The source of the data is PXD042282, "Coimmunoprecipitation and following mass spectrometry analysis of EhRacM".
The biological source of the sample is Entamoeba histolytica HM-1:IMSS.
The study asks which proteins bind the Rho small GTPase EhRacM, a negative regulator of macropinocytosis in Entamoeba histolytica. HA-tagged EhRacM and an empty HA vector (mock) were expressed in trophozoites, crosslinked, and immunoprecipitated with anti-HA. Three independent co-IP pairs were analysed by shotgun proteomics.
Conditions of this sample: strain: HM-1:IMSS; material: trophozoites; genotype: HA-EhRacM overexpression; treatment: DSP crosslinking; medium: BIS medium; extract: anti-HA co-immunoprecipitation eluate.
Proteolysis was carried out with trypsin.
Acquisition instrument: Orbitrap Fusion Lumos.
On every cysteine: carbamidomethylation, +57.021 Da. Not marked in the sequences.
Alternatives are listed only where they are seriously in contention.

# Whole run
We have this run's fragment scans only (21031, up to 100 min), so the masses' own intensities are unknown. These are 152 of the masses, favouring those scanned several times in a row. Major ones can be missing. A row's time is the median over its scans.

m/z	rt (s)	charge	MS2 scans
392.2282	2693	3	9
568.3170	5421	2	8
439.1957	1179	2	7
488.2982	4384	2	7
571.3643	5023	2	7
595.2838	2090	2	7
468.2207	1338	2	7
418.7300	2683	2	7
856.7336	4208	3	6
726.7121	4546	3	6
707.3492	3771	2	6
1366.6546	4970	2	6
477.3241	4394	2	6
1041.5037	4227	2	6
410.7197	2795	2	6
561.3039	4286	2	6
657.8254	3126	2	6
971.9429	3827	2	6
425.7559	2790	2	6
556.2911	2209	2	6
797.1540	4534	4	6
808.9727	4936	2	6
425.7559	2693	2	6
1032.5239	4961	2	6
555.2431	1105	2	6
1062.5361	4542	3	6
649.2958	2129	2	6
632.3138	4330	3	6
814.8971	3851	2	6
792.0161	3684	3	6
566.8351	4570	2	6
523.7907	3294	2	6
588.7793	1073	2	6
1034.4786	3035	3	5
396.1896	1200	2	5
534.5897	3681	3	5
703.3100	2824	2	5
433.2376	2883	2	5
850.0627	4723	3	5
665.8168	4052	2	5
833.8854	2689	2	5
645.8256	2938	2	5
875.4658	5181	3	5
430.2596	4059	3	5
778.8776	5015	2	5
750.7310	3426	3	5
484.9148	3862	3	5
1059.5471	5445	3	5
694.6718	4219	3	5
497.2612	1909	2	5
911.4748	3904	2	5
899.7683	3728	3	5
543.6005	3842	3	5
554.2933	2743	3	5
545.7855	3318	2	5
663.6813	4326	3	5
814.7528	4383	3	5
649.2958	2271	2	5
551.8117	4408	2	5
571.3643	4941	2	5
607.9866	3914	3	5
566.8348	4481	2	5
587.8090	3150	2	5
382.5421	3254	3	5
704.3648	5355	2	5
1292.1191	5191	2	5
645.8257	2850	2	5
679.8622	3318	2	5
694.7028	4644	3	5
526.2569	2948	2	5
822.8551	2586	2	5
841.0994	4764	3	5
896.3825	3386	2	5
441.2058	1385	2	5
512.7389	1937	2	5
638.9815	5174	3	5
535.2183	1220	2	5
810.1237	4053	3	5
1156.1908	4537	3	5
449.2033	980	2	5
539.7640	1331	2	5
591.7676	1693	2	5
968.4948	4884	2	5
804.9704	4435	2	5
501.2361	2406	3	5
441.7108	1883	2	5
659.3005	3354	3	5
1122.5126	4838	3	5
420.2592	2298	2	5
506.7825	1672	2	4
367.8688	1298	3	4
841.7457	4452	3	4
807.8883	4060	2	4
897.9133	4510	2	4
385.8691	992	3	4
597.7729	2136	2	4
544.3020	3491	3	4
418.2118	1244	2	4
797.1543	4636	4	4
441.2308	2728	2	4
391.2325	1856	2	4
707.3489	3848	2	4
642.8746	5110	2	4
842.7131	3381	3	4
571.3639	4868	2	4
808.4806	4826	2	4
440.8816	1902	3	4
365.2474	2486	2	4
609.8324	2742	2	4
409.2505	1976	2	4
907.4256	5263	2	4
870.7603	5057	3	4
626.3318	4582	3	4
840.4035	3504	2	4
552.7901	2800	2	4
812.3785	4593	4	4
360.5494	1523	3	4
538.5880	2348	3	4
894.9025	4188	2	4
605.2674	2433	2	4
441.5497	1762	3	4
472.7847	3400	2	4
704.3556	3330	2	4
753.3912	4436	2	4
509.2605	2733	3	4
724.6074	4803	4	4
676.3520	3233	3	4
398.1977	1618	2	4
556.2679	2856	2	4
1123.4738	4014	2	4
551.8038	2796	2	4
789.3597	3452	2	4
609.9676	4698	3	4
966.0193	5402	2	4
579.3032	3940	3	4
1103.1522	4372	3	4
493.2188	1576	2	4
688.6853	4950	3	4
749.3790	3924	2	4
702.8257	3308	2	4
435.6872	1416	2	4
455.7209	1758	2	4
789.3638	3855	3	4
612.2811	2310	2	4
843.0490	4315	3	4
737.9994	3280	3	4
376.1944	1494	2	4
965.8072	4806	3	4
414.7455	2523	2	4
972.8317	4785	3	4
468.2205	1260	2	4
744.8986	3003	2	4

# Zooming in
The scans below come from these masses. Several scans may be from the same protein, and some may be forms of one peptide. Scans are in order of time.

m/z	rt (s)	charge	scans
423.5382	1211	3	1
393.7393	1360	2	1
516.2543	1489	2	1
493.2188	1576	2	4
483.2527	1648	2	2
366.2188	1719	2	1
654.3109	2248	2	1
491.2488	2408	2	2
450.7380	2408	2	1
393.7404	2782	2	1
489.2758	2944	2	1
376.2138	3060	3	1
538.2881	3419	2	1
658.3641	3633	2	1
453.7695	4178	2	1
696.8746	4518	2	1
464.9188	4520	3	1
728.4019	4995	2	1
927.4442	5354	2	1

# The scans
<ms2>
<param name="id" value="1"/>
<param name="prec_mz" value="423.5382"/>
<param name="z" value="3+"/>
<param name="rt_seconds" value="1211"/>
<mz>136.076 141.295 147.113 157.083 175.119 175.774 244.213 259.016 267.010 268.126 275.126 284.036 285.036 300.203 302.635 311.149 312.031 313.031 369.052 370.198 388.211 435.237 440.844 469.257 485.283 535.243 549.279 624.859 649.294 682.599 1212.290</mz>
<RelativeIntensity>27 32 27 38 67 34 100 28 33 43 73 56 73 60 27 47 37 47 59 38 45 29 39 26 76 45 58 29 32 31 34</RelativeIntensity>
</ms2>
Proposed peptides: {"HHIM(ox)NANLM(ox)R": "99%"}
Ion assignments: y1 at 175.119, b4++ at 268.126, b2 at 275.126, b3-H2O at 370.198, b3 at 388.211, y3 at 435.237, y4-CH4SO at 485.283, b4 at 535.243, y4 at 549.279, b5 at 649.294

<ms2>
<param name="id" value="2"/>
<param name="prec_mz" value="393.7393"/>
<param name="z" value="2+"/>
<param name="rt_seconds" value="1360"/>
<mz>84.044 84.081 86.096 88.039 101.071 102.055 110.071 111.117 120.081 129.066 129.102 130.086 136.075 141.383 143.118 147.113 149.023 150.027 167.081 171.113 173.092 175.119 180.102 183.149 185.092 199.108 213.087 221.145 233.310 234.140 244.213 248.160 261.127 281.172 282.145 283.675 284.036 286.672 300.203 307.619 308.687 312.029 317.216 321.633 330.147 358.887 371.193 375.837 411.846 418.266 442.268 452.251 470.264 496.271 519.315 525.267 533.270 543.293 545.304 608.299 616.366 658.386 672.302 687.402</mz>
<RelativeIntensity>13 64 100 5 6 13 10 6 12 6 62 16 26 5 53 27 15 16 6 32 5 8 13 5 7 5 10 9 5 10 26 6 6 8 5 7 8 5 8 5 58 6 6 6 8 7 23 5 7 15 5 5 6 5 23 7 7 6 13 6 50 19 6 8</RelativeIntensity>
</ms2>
Proposed peptides: {"VAPTTAVK": "99%"}
Ion assignments: immonium K-NH3 at 84.081, y1-H2O at 129.102, y1-NH3 at 130.086, a2 at 143.118, y1 at 147.113, b2 at 171.113, y6++ at 308.687, y3 at 317.216, APTT internal at 371.193, y4 at 418.266, a5 at 442.268, b5-H2O at 452.251, b5 at 470.264, y5 at 519.315, y6 at 616.366, y7 at 687.402

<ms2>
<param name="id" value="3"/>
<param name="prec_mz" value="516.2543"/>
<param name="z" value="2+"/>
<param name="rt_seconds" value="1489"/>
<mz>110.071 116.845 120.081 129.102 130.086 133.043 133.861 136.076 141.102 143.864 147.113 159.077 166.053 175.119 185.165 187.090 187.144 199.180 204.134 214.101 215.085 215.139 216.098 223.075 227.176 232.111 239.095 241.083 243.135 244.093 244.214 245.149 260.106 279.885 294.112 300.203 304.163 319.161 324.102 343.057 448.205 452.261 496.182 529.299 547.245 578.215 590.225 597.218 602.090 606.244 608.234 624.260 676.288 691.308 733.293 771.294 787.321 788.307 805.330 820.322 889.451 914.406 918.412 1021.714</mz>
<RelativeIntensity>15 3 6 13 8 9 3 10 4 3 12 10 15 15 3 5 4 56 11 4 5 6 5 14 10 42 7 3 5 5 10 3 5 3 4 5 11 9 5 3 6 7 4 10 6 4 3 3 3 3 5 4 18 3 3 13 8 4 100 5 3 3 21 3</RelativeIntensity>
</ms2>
Proposed peptides: {"IIEENEER": "99%"}
Ion assignments: y1 at 175.119, a2 at 199.180, IE-CO internal at 215.139, EN-CO internal at 216.098, b2 at 227.176, IE internal at 243.135, EN internal at 244.093, y2 at 304.163, y4 at 547.245, y5 at 676.288, y6-H2O at 787.321, y6-NH3 at 788.307, y6 at 805.330, y7 at 918.412

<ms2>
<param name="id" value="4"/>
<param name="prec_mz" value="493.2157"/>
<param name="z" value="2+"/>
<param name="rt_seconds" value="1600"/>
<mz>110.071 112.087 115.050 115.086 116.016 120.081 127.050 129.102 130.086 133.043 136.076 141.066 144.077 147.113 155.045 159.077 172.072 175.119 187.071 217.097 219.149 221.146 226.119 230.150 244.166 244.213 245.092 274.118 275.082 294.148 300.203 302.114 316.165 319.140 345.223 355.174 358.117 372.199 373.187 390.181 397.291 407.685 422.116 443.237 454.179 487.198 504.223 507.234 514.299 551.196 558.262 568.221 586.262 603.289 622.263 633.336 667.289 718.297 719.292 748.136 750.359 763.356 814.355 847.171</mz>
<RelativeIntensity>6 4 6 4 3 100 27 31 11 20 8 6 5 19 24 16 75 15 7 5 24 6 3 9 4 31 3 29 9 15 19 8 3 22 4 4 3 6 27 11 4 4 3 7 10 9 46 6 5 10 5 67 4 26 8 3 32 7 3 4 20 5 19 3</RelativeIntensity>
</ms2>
Proposed peptides: {"GNFVNCM(ox)K": "99%"}
Ion assignments: immonium F at 120.081, y1-H2O at 129.102, y1-NH3 at 130.086, immonium C(cam) at 133.043, a2 at 144.077, y1 at 147.113, b2-NH3 at 155.045, b2 at 172.072, y2-CH4SO at 230.150, NC internal at 275.082, y2 at 294.148, b3-NH3 at 302.114, b3 at 319.140, y3-CH4SO at 390.181, y6++ at 407.685, NCM(ox) internal at 422.116, y3 at 454.179, y4-CH4SO at 504.223, y4-NH3 at 551.196, y4 at 568.221, y5-CH4SO at 603.289, y5 at 667.289, y6-CH4SO at 750.359, y6 at 814.355

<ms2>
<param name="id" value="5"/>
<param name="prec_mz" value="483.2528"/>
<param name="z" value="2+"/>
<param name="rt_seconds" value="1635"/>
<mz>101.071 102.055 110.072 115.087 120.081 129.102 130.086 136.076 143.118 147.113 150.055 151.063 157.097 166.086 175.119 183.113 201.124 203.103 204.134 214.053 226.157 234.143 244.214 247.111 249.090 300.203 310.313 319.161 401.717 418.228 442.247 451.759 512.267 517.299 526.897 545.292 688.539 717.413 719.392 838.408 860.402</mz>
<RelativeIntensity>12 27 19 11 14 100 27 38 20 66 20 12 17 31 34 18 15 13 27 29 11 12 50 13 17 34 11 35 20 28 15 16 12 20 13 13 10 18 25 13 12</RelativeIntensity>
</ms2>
Proposed peptides: {"TM(ox)LNELTK": "30%"}
Ion assignments: immonium E at 102.055, y1-H2O at 129.102, y1-NH3 at 130.086, y1 at 147.113, b2 at 249.090, y6 at 717.413

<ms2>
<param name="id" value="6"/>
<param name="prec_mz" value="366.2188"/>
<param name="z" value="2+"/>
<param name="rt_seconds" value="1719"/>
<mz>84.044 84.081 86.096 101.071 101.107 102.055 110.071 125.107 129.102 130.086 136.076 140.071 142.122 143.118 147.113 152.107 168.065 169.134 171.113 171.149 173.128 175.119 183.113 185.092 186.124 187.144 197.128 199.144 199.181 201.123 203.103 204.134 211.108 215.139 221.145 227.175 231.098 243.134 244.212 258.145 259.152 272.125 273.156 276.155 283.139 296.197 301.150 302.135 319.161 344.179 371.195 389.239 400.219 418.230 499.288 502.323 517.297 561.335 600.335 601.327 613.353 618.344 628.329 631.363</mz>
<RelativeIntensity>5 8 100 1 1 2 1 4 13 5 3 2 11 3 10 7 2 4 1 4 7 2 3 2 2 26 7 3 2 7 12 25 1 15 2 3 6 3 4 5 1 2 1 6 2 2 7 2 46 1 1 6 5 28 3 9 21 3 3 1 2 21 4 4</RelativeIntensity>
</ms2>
Proposed peptides: {"TIEGAIK": "35%"}
Ion assignments: immonium E-H2O at 84.044, immonium K-NH3 at 84.081, immonium L/I at 86.096, immonium K at 101.107, immonium E at 102.055, y1-H2O at 129.102, y1-NH3 at 130.086, y1 at 147.113, a2 at 187.144, b2-H2O at 197.128, b2 at 215.139, y5++ at 259.152, b3 at 344.179, IEGA internal at 371.195, y5-H2O at 499.288, y5 at 517.297, y6-NH3 at 613.353

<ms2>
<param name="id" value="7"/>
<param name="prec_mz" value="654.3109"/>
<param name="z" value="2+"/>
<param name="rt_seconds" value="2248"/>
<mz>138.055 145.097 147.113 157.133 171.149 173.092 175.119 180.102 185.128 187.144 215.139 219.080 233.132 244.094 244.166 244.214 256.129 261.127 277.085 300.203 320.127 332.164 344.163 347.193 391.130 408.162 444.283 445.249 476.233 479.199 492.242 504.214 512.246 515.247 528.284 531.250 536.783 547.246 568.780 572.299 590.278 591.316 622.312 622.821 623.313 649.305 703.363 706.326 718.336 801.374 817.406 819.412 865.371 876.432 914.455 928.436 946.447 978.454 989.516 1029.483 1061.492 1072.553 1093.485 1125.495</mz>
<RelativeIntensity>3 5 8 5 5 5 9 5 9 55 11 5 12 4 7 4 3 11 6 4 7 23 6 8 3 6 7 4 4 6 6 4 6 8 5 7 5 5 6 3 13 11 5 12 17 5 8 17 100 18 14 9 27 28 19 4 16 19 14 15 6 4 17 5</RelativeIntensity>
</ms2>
Proposed peptides: {"TLM(ox)ENINEAEK": "99%"}
Ion assignments: y1 at 147.113, a2 at 187.144, b2 at 215.139, b3-H2O at 344.163, y3 at 347.193, M(ox)EN internal at 391.130, y4 at 476.233, LM(ox)EN internal at 504.214, y9-CH4SO++ at 515.247, y9++ at 547.246, y5 at 590.278, prec-CH4SO++ at 622.312, y6 at 703.363, y7 at 817.406, y8-H2O at 928.436, y8 at 946.447, y9-CH4SO at 1029.483, y9 at 1093.485
Probably co-isolated: LAM(ox)IM(ox)PETSER, 2+, precursor 655.31. Ions: y1 at 175.119, b2 at 185.128, b3 at 332.164, b4 at 445.249, y4 at 492.242, y6 at 718.336, y7 at 865.371, y8 at 978.454, y9 at 1125.495

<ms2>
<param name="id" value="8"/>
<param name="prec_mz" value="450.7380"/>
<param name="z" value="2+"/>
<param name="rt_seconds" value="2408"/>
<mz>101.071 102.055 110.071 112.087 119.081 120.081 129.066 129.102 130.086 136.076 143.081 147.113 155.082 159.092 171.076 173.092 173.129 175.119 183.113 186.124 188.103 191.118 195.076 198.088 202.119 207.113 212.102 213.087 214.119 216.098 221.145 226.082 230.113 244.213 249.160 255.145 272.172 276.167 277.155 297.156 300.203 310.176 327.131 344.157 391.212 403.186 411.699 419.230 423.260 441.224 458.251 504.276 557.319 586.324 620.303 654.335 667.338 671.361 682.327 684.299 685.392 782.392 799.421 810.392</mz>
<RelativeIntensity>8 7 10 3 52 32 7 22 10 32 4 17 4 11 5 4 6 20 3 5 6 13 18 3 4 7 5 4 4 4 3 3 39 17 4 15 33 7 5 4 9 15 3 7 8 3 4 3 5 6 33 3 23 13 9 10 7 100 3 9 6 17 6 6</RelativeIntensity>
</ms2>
Proposed peptides: {"TQNVWPR": "99%"}
Ion assignments: immonium Q at 101.071, immonium R-NH3 at 112.087, immonium W at 159.092, y1 at 175.119, NV-CO internal at 186.124, a2 at 202.119, b2-H2O at 212.102, b2-NH3 at 213.087, NV internal at 214.119, b2 at 230.113, y2-NH3 at 255.145, y2 at 272.172, b3-NH3 at 327.131, b3 at 344.157, y3-NH3 at 441.224, y3 at 458.251, y4 at 557.319, y5-NH3 at 654.335, y5 at 671.361, y6-NH3 at 782.392, y6 at 799.421

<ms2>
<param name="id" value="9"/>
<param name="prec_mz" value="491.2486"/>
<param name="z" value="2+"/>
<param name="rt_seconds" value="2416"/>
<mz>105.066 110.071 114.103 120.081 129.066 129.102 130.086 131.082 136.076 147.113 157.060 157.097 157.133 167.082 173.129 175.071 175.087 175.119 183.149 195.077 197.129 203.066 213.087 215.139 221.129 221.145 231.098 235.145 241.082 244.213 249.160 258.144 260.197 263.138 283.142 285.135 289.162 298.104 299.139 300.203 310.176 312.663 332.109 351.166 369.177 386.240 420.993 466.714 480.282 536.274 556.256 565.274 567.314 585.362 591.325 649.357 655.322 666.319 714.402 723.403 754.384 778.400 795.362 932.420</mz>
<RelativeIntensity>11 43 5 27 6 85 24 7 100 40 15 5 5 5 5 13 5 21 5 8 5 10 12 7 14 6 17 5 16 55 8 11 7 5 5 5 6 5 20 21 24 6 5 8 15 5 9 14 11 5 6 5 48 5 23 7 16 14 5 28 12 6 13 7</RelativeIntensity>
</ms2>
Proposed peptides: {"EEGVSGLYK": "99%"}
Ion assignments: y1-H2O at 129.102, y1-NH3 at 130.086, immonium Y at 136.076, y1 at 147.113, a2 at 231.098, b2-H2O at 241.082, SGL internal at 258.144, b3-H2O at 298.104, y2 at 310.176, y4 at 480.282, y5 at 567.314, y6-NH3 at 649.357, y7 at 723.403

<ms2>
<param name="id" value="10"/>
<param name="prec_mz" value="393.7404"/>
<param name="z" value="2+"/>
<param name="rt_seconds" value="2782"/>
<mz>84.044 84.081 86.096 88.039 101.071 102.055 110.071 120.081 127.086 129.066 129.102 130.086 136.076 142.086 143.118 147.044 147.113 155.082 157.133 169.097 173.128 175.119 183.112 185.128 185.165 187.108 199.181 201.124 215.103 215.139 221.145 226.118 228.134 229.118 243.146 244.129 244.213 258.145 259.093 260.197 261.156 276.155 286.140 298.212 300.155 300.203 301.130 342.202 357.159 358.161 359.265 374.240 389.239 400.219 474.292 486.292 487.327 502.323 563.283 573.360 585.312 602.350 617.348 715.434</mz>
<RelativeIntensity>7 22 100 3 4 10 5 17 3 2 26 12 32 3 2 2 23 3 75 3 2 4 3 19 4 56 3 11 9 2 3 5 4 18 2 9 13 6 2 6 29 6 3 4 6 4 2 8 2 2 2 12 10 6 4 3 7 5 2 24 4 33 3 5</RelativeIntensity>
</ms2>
Proposed peptides: {"AIN(deam)IINK": "99%"}
Ion assignments: immonium K-NH3 at 84.081, immonium L/I at 86.096, y1-H2O at 129.102, y1-NH3 at 130.086, y1 at 147.113, a2 at 157.133, b2 at 185.128, IN(deam)-CO internal at 201.124, IN internal at 228.134, IN(deam) internal at 229.118, y2-H2O at 243.146, y2-NH3 at 244.129, y2 at 261.156, b3 at 300.155, IN(deam)I internal at 342.202, y3 at 374.240, y4 at 487.327, y5 at 602.350, y6 at 715.434

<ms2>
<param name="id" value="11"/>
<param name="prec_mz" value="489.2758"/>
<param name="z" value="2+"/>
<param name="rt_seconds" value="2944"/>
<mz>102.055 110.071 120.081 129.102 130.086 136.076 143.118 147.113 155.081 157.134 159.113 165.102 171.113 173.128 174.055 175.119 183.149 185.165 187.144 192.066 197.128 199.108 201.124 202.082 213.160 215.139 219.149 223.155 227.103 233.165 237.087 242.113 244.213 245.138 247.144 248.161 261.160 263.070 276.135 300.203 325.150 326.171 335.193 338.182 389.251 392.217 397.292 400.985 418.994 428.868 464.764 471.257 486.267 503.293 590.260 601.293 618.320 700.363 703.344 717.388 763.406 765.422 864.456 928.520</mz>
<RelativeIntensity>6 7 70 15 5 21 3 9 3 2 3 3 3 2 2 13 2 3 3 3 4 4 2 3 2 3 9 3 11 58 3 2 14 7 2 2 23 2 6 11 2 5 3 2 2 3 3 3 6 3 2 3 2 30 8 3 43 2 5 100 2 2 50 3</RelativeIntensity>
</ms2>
Proposed peptides: {"IFVDNTIR": "99%"}
Ion assignments: immonium F at 120.081, y1 at 175.119, TI-CO internal at 187.144, TI-H2O internal at 197.128, TI internal at 215.139, FV-CO internal at 219.149, a2 at 233.165, FV internal at 247.144, b2 at 261.160, y3 at 389.251, y4-NH3 at 486.267, y4 at 503.293, y5-NH3 at 601.293, y5 at 618.320, y6-NH3 at 700.363, y6 at 717.388, y7 at 864.456

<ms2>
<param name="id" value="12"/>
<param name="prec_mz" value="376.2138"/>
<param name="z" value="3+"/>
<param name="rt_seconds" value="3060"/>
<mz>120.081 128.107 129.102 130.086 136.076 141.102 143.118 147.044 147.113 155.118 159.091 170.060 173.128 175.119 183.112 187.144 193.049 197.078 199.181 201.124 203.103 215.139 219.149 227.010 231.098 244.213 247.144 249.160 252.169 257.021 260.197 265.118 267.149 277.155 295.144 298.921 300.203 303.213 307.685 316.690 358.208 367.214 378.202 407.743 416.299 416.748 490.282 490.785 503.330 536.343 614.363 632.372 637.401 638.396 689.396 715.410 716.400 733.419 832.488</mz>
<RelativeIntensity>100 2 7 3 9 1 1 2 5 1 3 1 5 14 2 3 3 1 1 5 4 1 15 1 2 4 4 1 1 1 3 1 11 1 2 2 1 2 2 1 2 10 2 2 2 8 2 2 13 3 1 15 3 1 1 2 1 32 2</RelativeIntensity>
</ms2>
Proposed peptides: {"FFVTESLKR": "99%"}
Ion assignments: immonium F at 120.081, VT-CO internal at 173.128, y1 at 175.119, VT-H2O internal at 183.112, VT internal at 201.124, TE-CO internal at 203.103, FV-CO internal at 219.149, TE internal at 231.098, FV internal at 247.144, y4++ at 252.169, a2 at 267.149, b2 at 295.144, y2 at 303.213, y5-H2O++ at 307.685, y5++ at 316.690, y6-H2O++ at 358.208, y6++ at 367.214, y7-H2O++ at 407.743, y3 at 416.299, y7++ at 416.748, y8++ at 490.282, y8++ isotope at 490.785, y4 at 503.330, y5-H2O at 614.363, y5 at 632.372, y6-H2O at 715.410, y6-NH3 at 716.400, y6 at 733.419, y7 at 832.488

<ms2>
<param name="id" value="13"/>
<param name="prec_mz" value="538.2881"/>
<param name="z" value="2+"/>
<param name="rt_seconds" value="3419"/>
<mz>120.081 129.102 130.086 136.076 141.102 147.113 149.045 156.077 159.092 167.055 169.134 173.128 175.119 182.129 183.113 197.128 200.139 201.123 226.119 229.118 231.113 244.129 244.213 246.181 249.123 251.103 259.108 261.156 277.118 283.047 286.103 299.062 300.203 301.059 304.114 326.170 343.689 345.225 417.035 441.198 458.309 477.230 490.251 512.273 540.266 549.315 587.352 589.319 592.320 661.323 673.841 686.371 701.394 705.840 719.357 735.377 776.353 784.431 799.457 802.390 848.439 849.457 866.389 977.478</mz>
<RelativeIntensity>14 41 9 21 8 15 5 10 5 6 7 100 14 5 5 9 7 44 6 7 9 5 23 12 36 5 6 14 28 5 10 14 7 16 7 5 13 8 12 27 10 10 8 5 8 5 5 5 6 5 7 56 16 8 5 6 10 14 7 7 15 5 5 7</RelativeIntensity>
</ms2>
Proposed peptides: {"EFIPVEDVK": "99%"}
Ion assignments: immonium F at 120.081, y1-H2O at 129.102, y1-NH3 at 130.086, y1 at 147.113, y2 at 246.181, a2 at 249.123, b2-H2O at 259.108, b2 at 277.118, PVE internal at 326.170, y6++ at 343.689, PVED internal at 441.198, y4 at 490.251, PVEDV internal at 540.266, y5 at 589.319, y6 at 686.371, y7 at 799.457

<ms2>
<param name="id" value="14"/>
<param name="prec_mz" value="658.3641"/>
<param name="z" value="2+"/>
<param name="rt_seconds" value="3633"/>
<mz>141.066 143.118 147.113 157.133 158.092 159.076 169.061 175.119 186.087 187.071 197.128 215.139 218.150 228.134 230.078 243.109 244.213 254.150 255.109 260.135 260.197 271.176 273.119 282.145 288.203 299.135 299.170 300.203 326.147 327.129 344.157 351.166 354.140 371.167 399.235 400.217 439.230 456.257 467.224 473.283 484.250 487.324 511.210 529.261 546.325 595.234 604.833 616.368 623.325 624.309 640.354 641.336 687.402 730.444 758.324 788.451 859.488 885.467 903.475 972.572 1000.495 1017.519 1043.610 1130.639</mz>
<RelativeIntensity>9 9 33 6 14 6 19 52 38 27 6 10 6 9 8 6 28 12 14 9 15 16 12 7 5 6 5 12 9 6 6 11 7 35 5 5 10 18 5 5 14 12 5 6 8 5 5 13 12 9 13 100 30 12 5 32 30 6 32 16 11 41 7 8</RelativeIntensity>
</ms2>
Proposed peptides: {"ANSAIEAINTIAK": "99%"}
Ion assignments: y1 at 147.113, a2 at 158.092, b2-NH3 at 169.061, b2 at 186.087, y2 at 218.150, b3-H2O at 255.109, b3 at 273.119, AIN internal at 299.170, b4-H2O at 326.147, b4-NH3 at 327.129, b4 at 344.157, AINT internal at 400.217, b5-H2O at 439.230, y5 at 546.325, y7 at 730.444, y8 at 859.488, y9 at 972.572, y10 at 1043.610, y11 at 1130.639
Probably co-isolated: EGLNDTAENLLK, 2+, precursor 658.84. Ions: b2 at 187.071, y2 at 260.197, y4 at 487.324, y5 at 616.368, y6 at 687.402, y7 at 788.451, y8 at 903.475, y9 at 1017.519

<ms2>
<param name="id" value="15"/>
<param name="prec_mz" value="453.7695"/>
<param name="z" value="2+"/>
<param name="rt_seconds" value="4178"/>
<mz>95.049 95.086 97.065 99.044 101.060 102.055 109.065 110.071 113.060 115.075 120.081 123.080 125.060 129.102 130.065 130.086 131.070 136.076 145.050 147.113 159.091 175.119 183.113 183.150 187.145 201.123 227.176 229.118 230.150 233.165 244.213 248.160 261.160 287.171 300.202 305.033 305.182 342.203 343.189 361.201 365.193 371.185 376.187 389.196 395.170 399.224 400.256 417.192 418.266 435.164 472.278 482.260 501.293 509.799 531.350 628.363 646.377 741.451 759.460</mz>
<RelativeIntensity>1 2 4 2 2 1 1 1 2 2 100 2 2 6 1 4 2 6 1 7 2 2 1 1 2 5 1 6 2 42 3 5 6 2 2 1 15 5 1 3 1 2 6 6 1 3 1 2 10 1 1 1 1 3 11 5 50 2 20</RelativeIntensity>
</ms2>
Proposed peptides: {"FLDLLGTK": "99%"}
Ion assignments: immonium F at 120.081, y1-H2O at 129.102, y1-NH3 at 130.086, y1 at 147.113, y4-NH3++ at 201.123, LL internal at 227.176, LD internal at 229.118, y2-H2O at 230.150, a2 at 233.165, y2 at 248.160, b2 at 261.160, y3-H2O at 287.171, y3 at 305.182, LDL internal at 342.203, b3 at 376.187, DLLG internal at 399.224, y4-H2O at 400.256, y4 at 418.266, y5 at 531.350, y6-H2O at 628.363, y6 at 646.377, y7-H2O at 741.451, y7 at 759.460

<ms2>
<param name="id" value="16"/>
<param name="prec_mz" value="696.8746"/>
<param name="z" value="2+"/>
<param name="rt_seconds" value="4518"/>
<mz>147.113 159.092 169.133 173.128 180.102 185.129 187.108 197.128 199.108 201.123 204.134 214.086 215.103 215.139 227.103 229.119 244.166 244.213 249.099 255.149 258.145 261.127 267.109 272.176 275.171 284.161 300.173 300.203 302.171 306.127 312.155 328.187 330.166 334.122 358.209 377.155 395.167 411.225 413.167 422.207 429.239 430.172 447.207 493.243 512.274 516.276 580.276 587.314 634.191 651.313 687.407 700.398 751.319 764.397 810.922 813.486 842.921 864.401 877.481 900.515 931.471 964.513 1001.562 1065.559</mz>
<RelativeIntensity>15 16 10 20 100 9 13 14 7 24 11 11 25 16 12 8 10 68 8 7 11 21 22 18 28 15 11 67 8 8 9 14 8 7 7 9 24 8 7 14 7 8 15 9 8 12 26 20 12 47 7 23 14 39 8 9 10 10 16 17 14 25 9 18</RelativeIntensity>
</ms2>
Proposed peptides: {"VDLTSLLASAM(ox)QK": "99%"}
Ion assignments: y1 at 147.113, a2 at 187.108, b2 at 215.103, y2-NH3 at 258.145, y2 at 275.171, LTS-H2O internal at 284.161, LTS internal at 302.171, DLT-H2O internal at 312.155, b3 at 328.187, DLT internal at 330.166, y3-CH4SO at 358.209, b4-H2O at 411.225, y3 at 422.207, y4 at 493.243, y5-CH4SO at 516.276, y5 at 580.276, y6-CH4SO at 587.314, y6 at 651.313, y7-CH4SO at 700.398, y7 at 764.397, y8-CH4SO at 813.486, y8 at 877.481, y9-CH4SO at 900.515, y9 at 964.513, y10-CH4SO at 1001.562, y10 at 1065.559
Probably co-isolated: EHQPCVIFM(ox)DEIDAIAGK, 3+, precursor 697.00. Ions: y2 at 204.134, b2 at 267.109, b3 at 395.167, y7 at 687.407, b6 at 751.319, b7 at 864.401, y9 at 931.471

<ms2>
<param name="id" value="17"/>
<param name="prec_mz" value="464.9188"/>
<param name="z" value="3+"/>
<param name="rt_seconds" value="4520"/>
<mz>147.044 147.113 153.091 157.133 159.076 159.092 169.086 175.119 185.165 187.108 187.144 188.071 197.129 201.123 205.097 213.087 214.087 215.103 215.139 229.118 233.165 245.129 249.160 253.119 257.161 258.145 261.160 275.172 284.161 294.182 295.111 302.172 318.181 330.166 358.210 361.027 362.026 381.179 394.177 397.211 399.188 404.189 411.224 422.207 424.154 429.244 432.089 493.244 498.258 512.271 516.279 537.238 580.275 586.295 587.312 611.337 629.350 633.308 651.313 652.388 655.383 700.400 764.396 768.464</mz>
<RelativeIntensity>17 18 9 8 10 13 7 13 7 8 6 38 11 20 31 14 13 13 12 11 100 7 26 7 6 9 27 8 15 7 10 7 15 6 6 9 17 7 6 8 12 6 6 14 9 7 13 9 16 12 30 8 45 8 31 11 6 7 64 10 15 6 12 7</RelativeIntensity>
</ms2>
The same neutral mass as scan 16, in a different charge state and at about the same time. The peaks in common include that scan's b2, y1, y2, y3, y4, y5, y6 and y7.
Proposed peptides: {"VDLTSLLASAM(ox)QK": "99%"}
Ion assignments: y1 at 147.113, a2 at 187.108, b2 at 215.103, y2-H2O at 257.161, y2-NH3 at 258.145, y2 at 275.172, LTS-H2O internal at 284.161, LTS internal at 302.172, DLT internal at 330.166, y3-CH4SO at 358.210, b4-H2O at 411.224, y3 at 422.207, y4-CH4SO at 429.244, y4 at 493.244, b5-H2O at 498.258, y5-CH4SO at 516.279, y5 at 580.275, y6-CH4SO at 587.312, b6-H2O at 611.337, b6 at 629.350, y6-H2O at 633.308, y6 at 651.313, y7-CH4SO at 700.400, y7 at 764.396

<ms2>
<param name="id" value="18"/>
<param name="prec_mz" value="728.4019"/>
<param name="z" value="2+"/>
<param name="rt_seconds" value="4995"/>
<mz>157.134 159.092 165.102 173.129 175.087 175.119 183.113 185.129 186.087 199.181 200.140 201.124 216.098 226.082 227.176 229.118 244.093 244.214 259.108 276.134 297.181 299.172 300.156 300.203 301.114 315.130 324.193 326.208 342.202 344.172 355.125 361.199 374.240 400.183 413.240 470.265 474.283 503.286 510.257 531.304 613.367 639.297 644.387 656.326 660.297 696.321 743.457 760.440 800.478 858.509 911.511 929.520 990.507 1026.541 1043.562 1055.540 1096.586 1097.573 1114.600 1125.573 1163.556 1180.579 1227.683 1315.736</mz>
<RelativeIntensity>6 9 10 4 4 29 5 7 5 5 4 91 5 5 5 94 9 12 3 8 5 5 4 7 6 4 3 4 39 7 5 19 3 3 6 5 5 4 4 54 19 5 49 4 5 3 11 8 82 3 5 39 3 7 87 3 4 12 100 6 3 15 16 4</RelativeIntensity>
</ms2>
Proposed peptides: {"DLLANEGVIGLWR": "99%"}
Ion assignments: LA-CO internal at 157.134, immonium W at 159.092, y1 at 175.119, LA internal at 185.129, AN internal at 186.087, LL-CO internal at 199.181, a2 at 201.124, NE-CO internal at 216.098, NE-H2O internal at 226.082, LL internal at 227.176, b2 at 229.118, NE internal at 244.093, LAN internal at 299.172, NEG internal at 301.114, ANE internal at 315.130, b3-H2O at 324.193, b3 at 342.202, y2-NH3 at 344.172, y2 at 361.199, NEGV internal at 400.183, b4 at 413.240, y3 at 474.283, b5-NH3 at 510.257, y4 at 531.304, b6-NH3 at 639.297, y5 at 644.387, b6 at 656.326, b7-NH3 at 696.321, y6 at 743.457, y7 at 800.478, y8-H2O at 911.511, y8 at 929.520, y9-NH3 at 1026.541, y9 at 1043.562, y10-H2O at 1096.586, y10-NH3 at 1097.573, y10 at 1114.600, y11 at 1227.683

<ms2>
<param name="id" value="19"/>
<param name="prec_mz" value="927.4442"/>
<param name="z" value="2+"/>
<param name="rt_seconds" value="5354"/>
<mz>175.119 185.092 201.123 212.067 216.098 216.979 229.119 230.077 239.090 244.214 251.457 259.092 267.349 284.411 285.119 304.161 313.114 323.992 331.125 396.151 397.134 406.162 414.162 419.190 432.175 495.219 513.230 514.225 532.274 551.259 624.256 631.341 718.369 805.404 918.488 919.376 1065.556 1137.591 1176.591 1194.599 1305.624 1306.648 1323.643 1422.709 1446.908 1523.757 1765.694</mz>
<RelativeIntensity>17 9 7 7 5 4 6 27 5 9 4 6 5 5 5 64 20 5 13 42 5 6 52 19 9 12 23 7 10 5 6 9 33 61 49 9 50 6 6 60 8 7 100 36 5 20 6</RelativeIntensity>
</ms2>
Proposed peptides: {"DNTTVEEFLSSVIDER": "99%"}
Ion assignments: y1 at 175.119, TV internal at 201.123, b2-H2O at 212.067, NT internal at 216.098, VE internal at 229.119, b2 at 230.077, EE internal at 259.092, y2 at 304.161, b3-H2O at 313.114, b3 at 331.125, EEF internal at 406.162, b4-H2O at 414.162, y3 at 419.190, b4 at 432.175, b5-H2O at 513.230, y4 at 532.274, y5 at 631.341, y6 at 718.369, y7 at 805.404, y8 at 918.488, b8-NH3 at 919.376, y9 at 1065.556, y10-H2O at 1176.591, y10 at 1194.599, y11-H2O at 1305.624, y11 at 1323.643, y12 at 1422.709, y13 at 1523.757

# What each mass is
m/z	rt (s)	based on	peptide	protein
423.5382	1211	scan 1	HHIM(ox)NANLM(ox)R	Deoxyhypusine synthase, putative (C4LXB8)
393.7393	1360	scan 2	VAPTTAVK	Mitochondrial carrier protein, putative (C4M4S8)
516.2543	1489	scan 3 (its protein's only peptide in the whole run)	IIEENEER	Rad50/SbcC-type AAA domain-containing protein (C4M2L7) (rests on one peptide)
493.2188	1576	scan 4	GNFVNCM(ox)K	Mitochondrial carrier protein, putative (C4M4S8)
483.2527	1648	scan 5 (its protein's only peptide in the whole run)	TM(ox)LNELTK (only a guess)	Rho guanine nucleotide exchange factor, putative (C4MBQ8), if the peptide is right (rests on one peptide)
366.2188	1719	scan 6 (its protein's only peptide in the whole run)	TIEGAIK (only a guess)	U2 snRNP auxiliary factor large subunit, putative (C4LXB3), if the peptide is right (rests on one peptide)
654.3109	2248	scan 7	TLM(ox)ENINEAEK	WH2 domain-containing protein (C4M0H3)
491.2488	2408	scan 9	EEGVSGLYK	Mitochondrial carrier protein, putative (C4M4S8)
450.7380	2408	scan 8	TQNVWPR	WH2 domain-containing protein (C4M0H3)
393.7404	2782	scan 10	AIN(deam)IINK	Deoxyhypusine synthase, putative (C4LXB8)
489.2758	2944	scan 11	IFVDNTIR	WH2 domain-containing protein (C4M0H3)
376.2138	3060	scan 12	FFVTESLKR	Mitochondrial carrier protein, putative (C4M4S8)
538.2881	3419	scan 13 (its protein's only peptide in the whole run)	EFIPVEDVK	RNA-binding protein, putative (C4LSN8) (rests on one peptide)
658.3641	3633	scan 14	ANSAIEAINTIAK	Mitochondrial carrier protein, putative (C4M4S8)
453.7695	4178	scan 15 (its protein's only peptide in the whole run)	FLDLLGTK	Rap/Ran GTPase-activating protein, putative (C4MAI3) (rests on one peptide)
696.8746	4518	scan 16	VDLTSLLASAM(ox)QK	WH2 domain-containing protein (C4M0H3)
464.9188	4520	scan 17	VDLTSLLASAM(ox)QK	WH2 domain-containing protein (C4M0H3)
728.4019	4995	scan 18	DLLANEGVIGLWR	Mitochondrial carrier protein, putative (C4M4S8)
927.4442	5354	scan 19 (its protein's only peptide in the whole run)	DNTTVEEFLSSVIDER	Sin1 middle CRIM domain-containing protein (C4M7C2) (rests on one peptide)

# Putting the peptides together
- Scans 1 and 10: 2 peptides of Deoxyhypusine synthase, putative (EHI_098350, C4LXB8). These scans cover residues 36-42 and 254-263 of its 331 residues.
- Scans 2, 4, 9, 12, 14 and 18: 6 peptides of Mitochondrial carrier protein, putative (EHI_095150, C4M4S8). These scans cover residues 51-88, 154-162 and 226-238 of its 276 residues.
- Scans 7, 8, 11, 16 and 17: 4 peptides of WH2 domain-containing protein (EHI_007000, C4M0H3). These scans cover residues 87-94, 143-153, 212-218 and 433-445 of its 468 residues.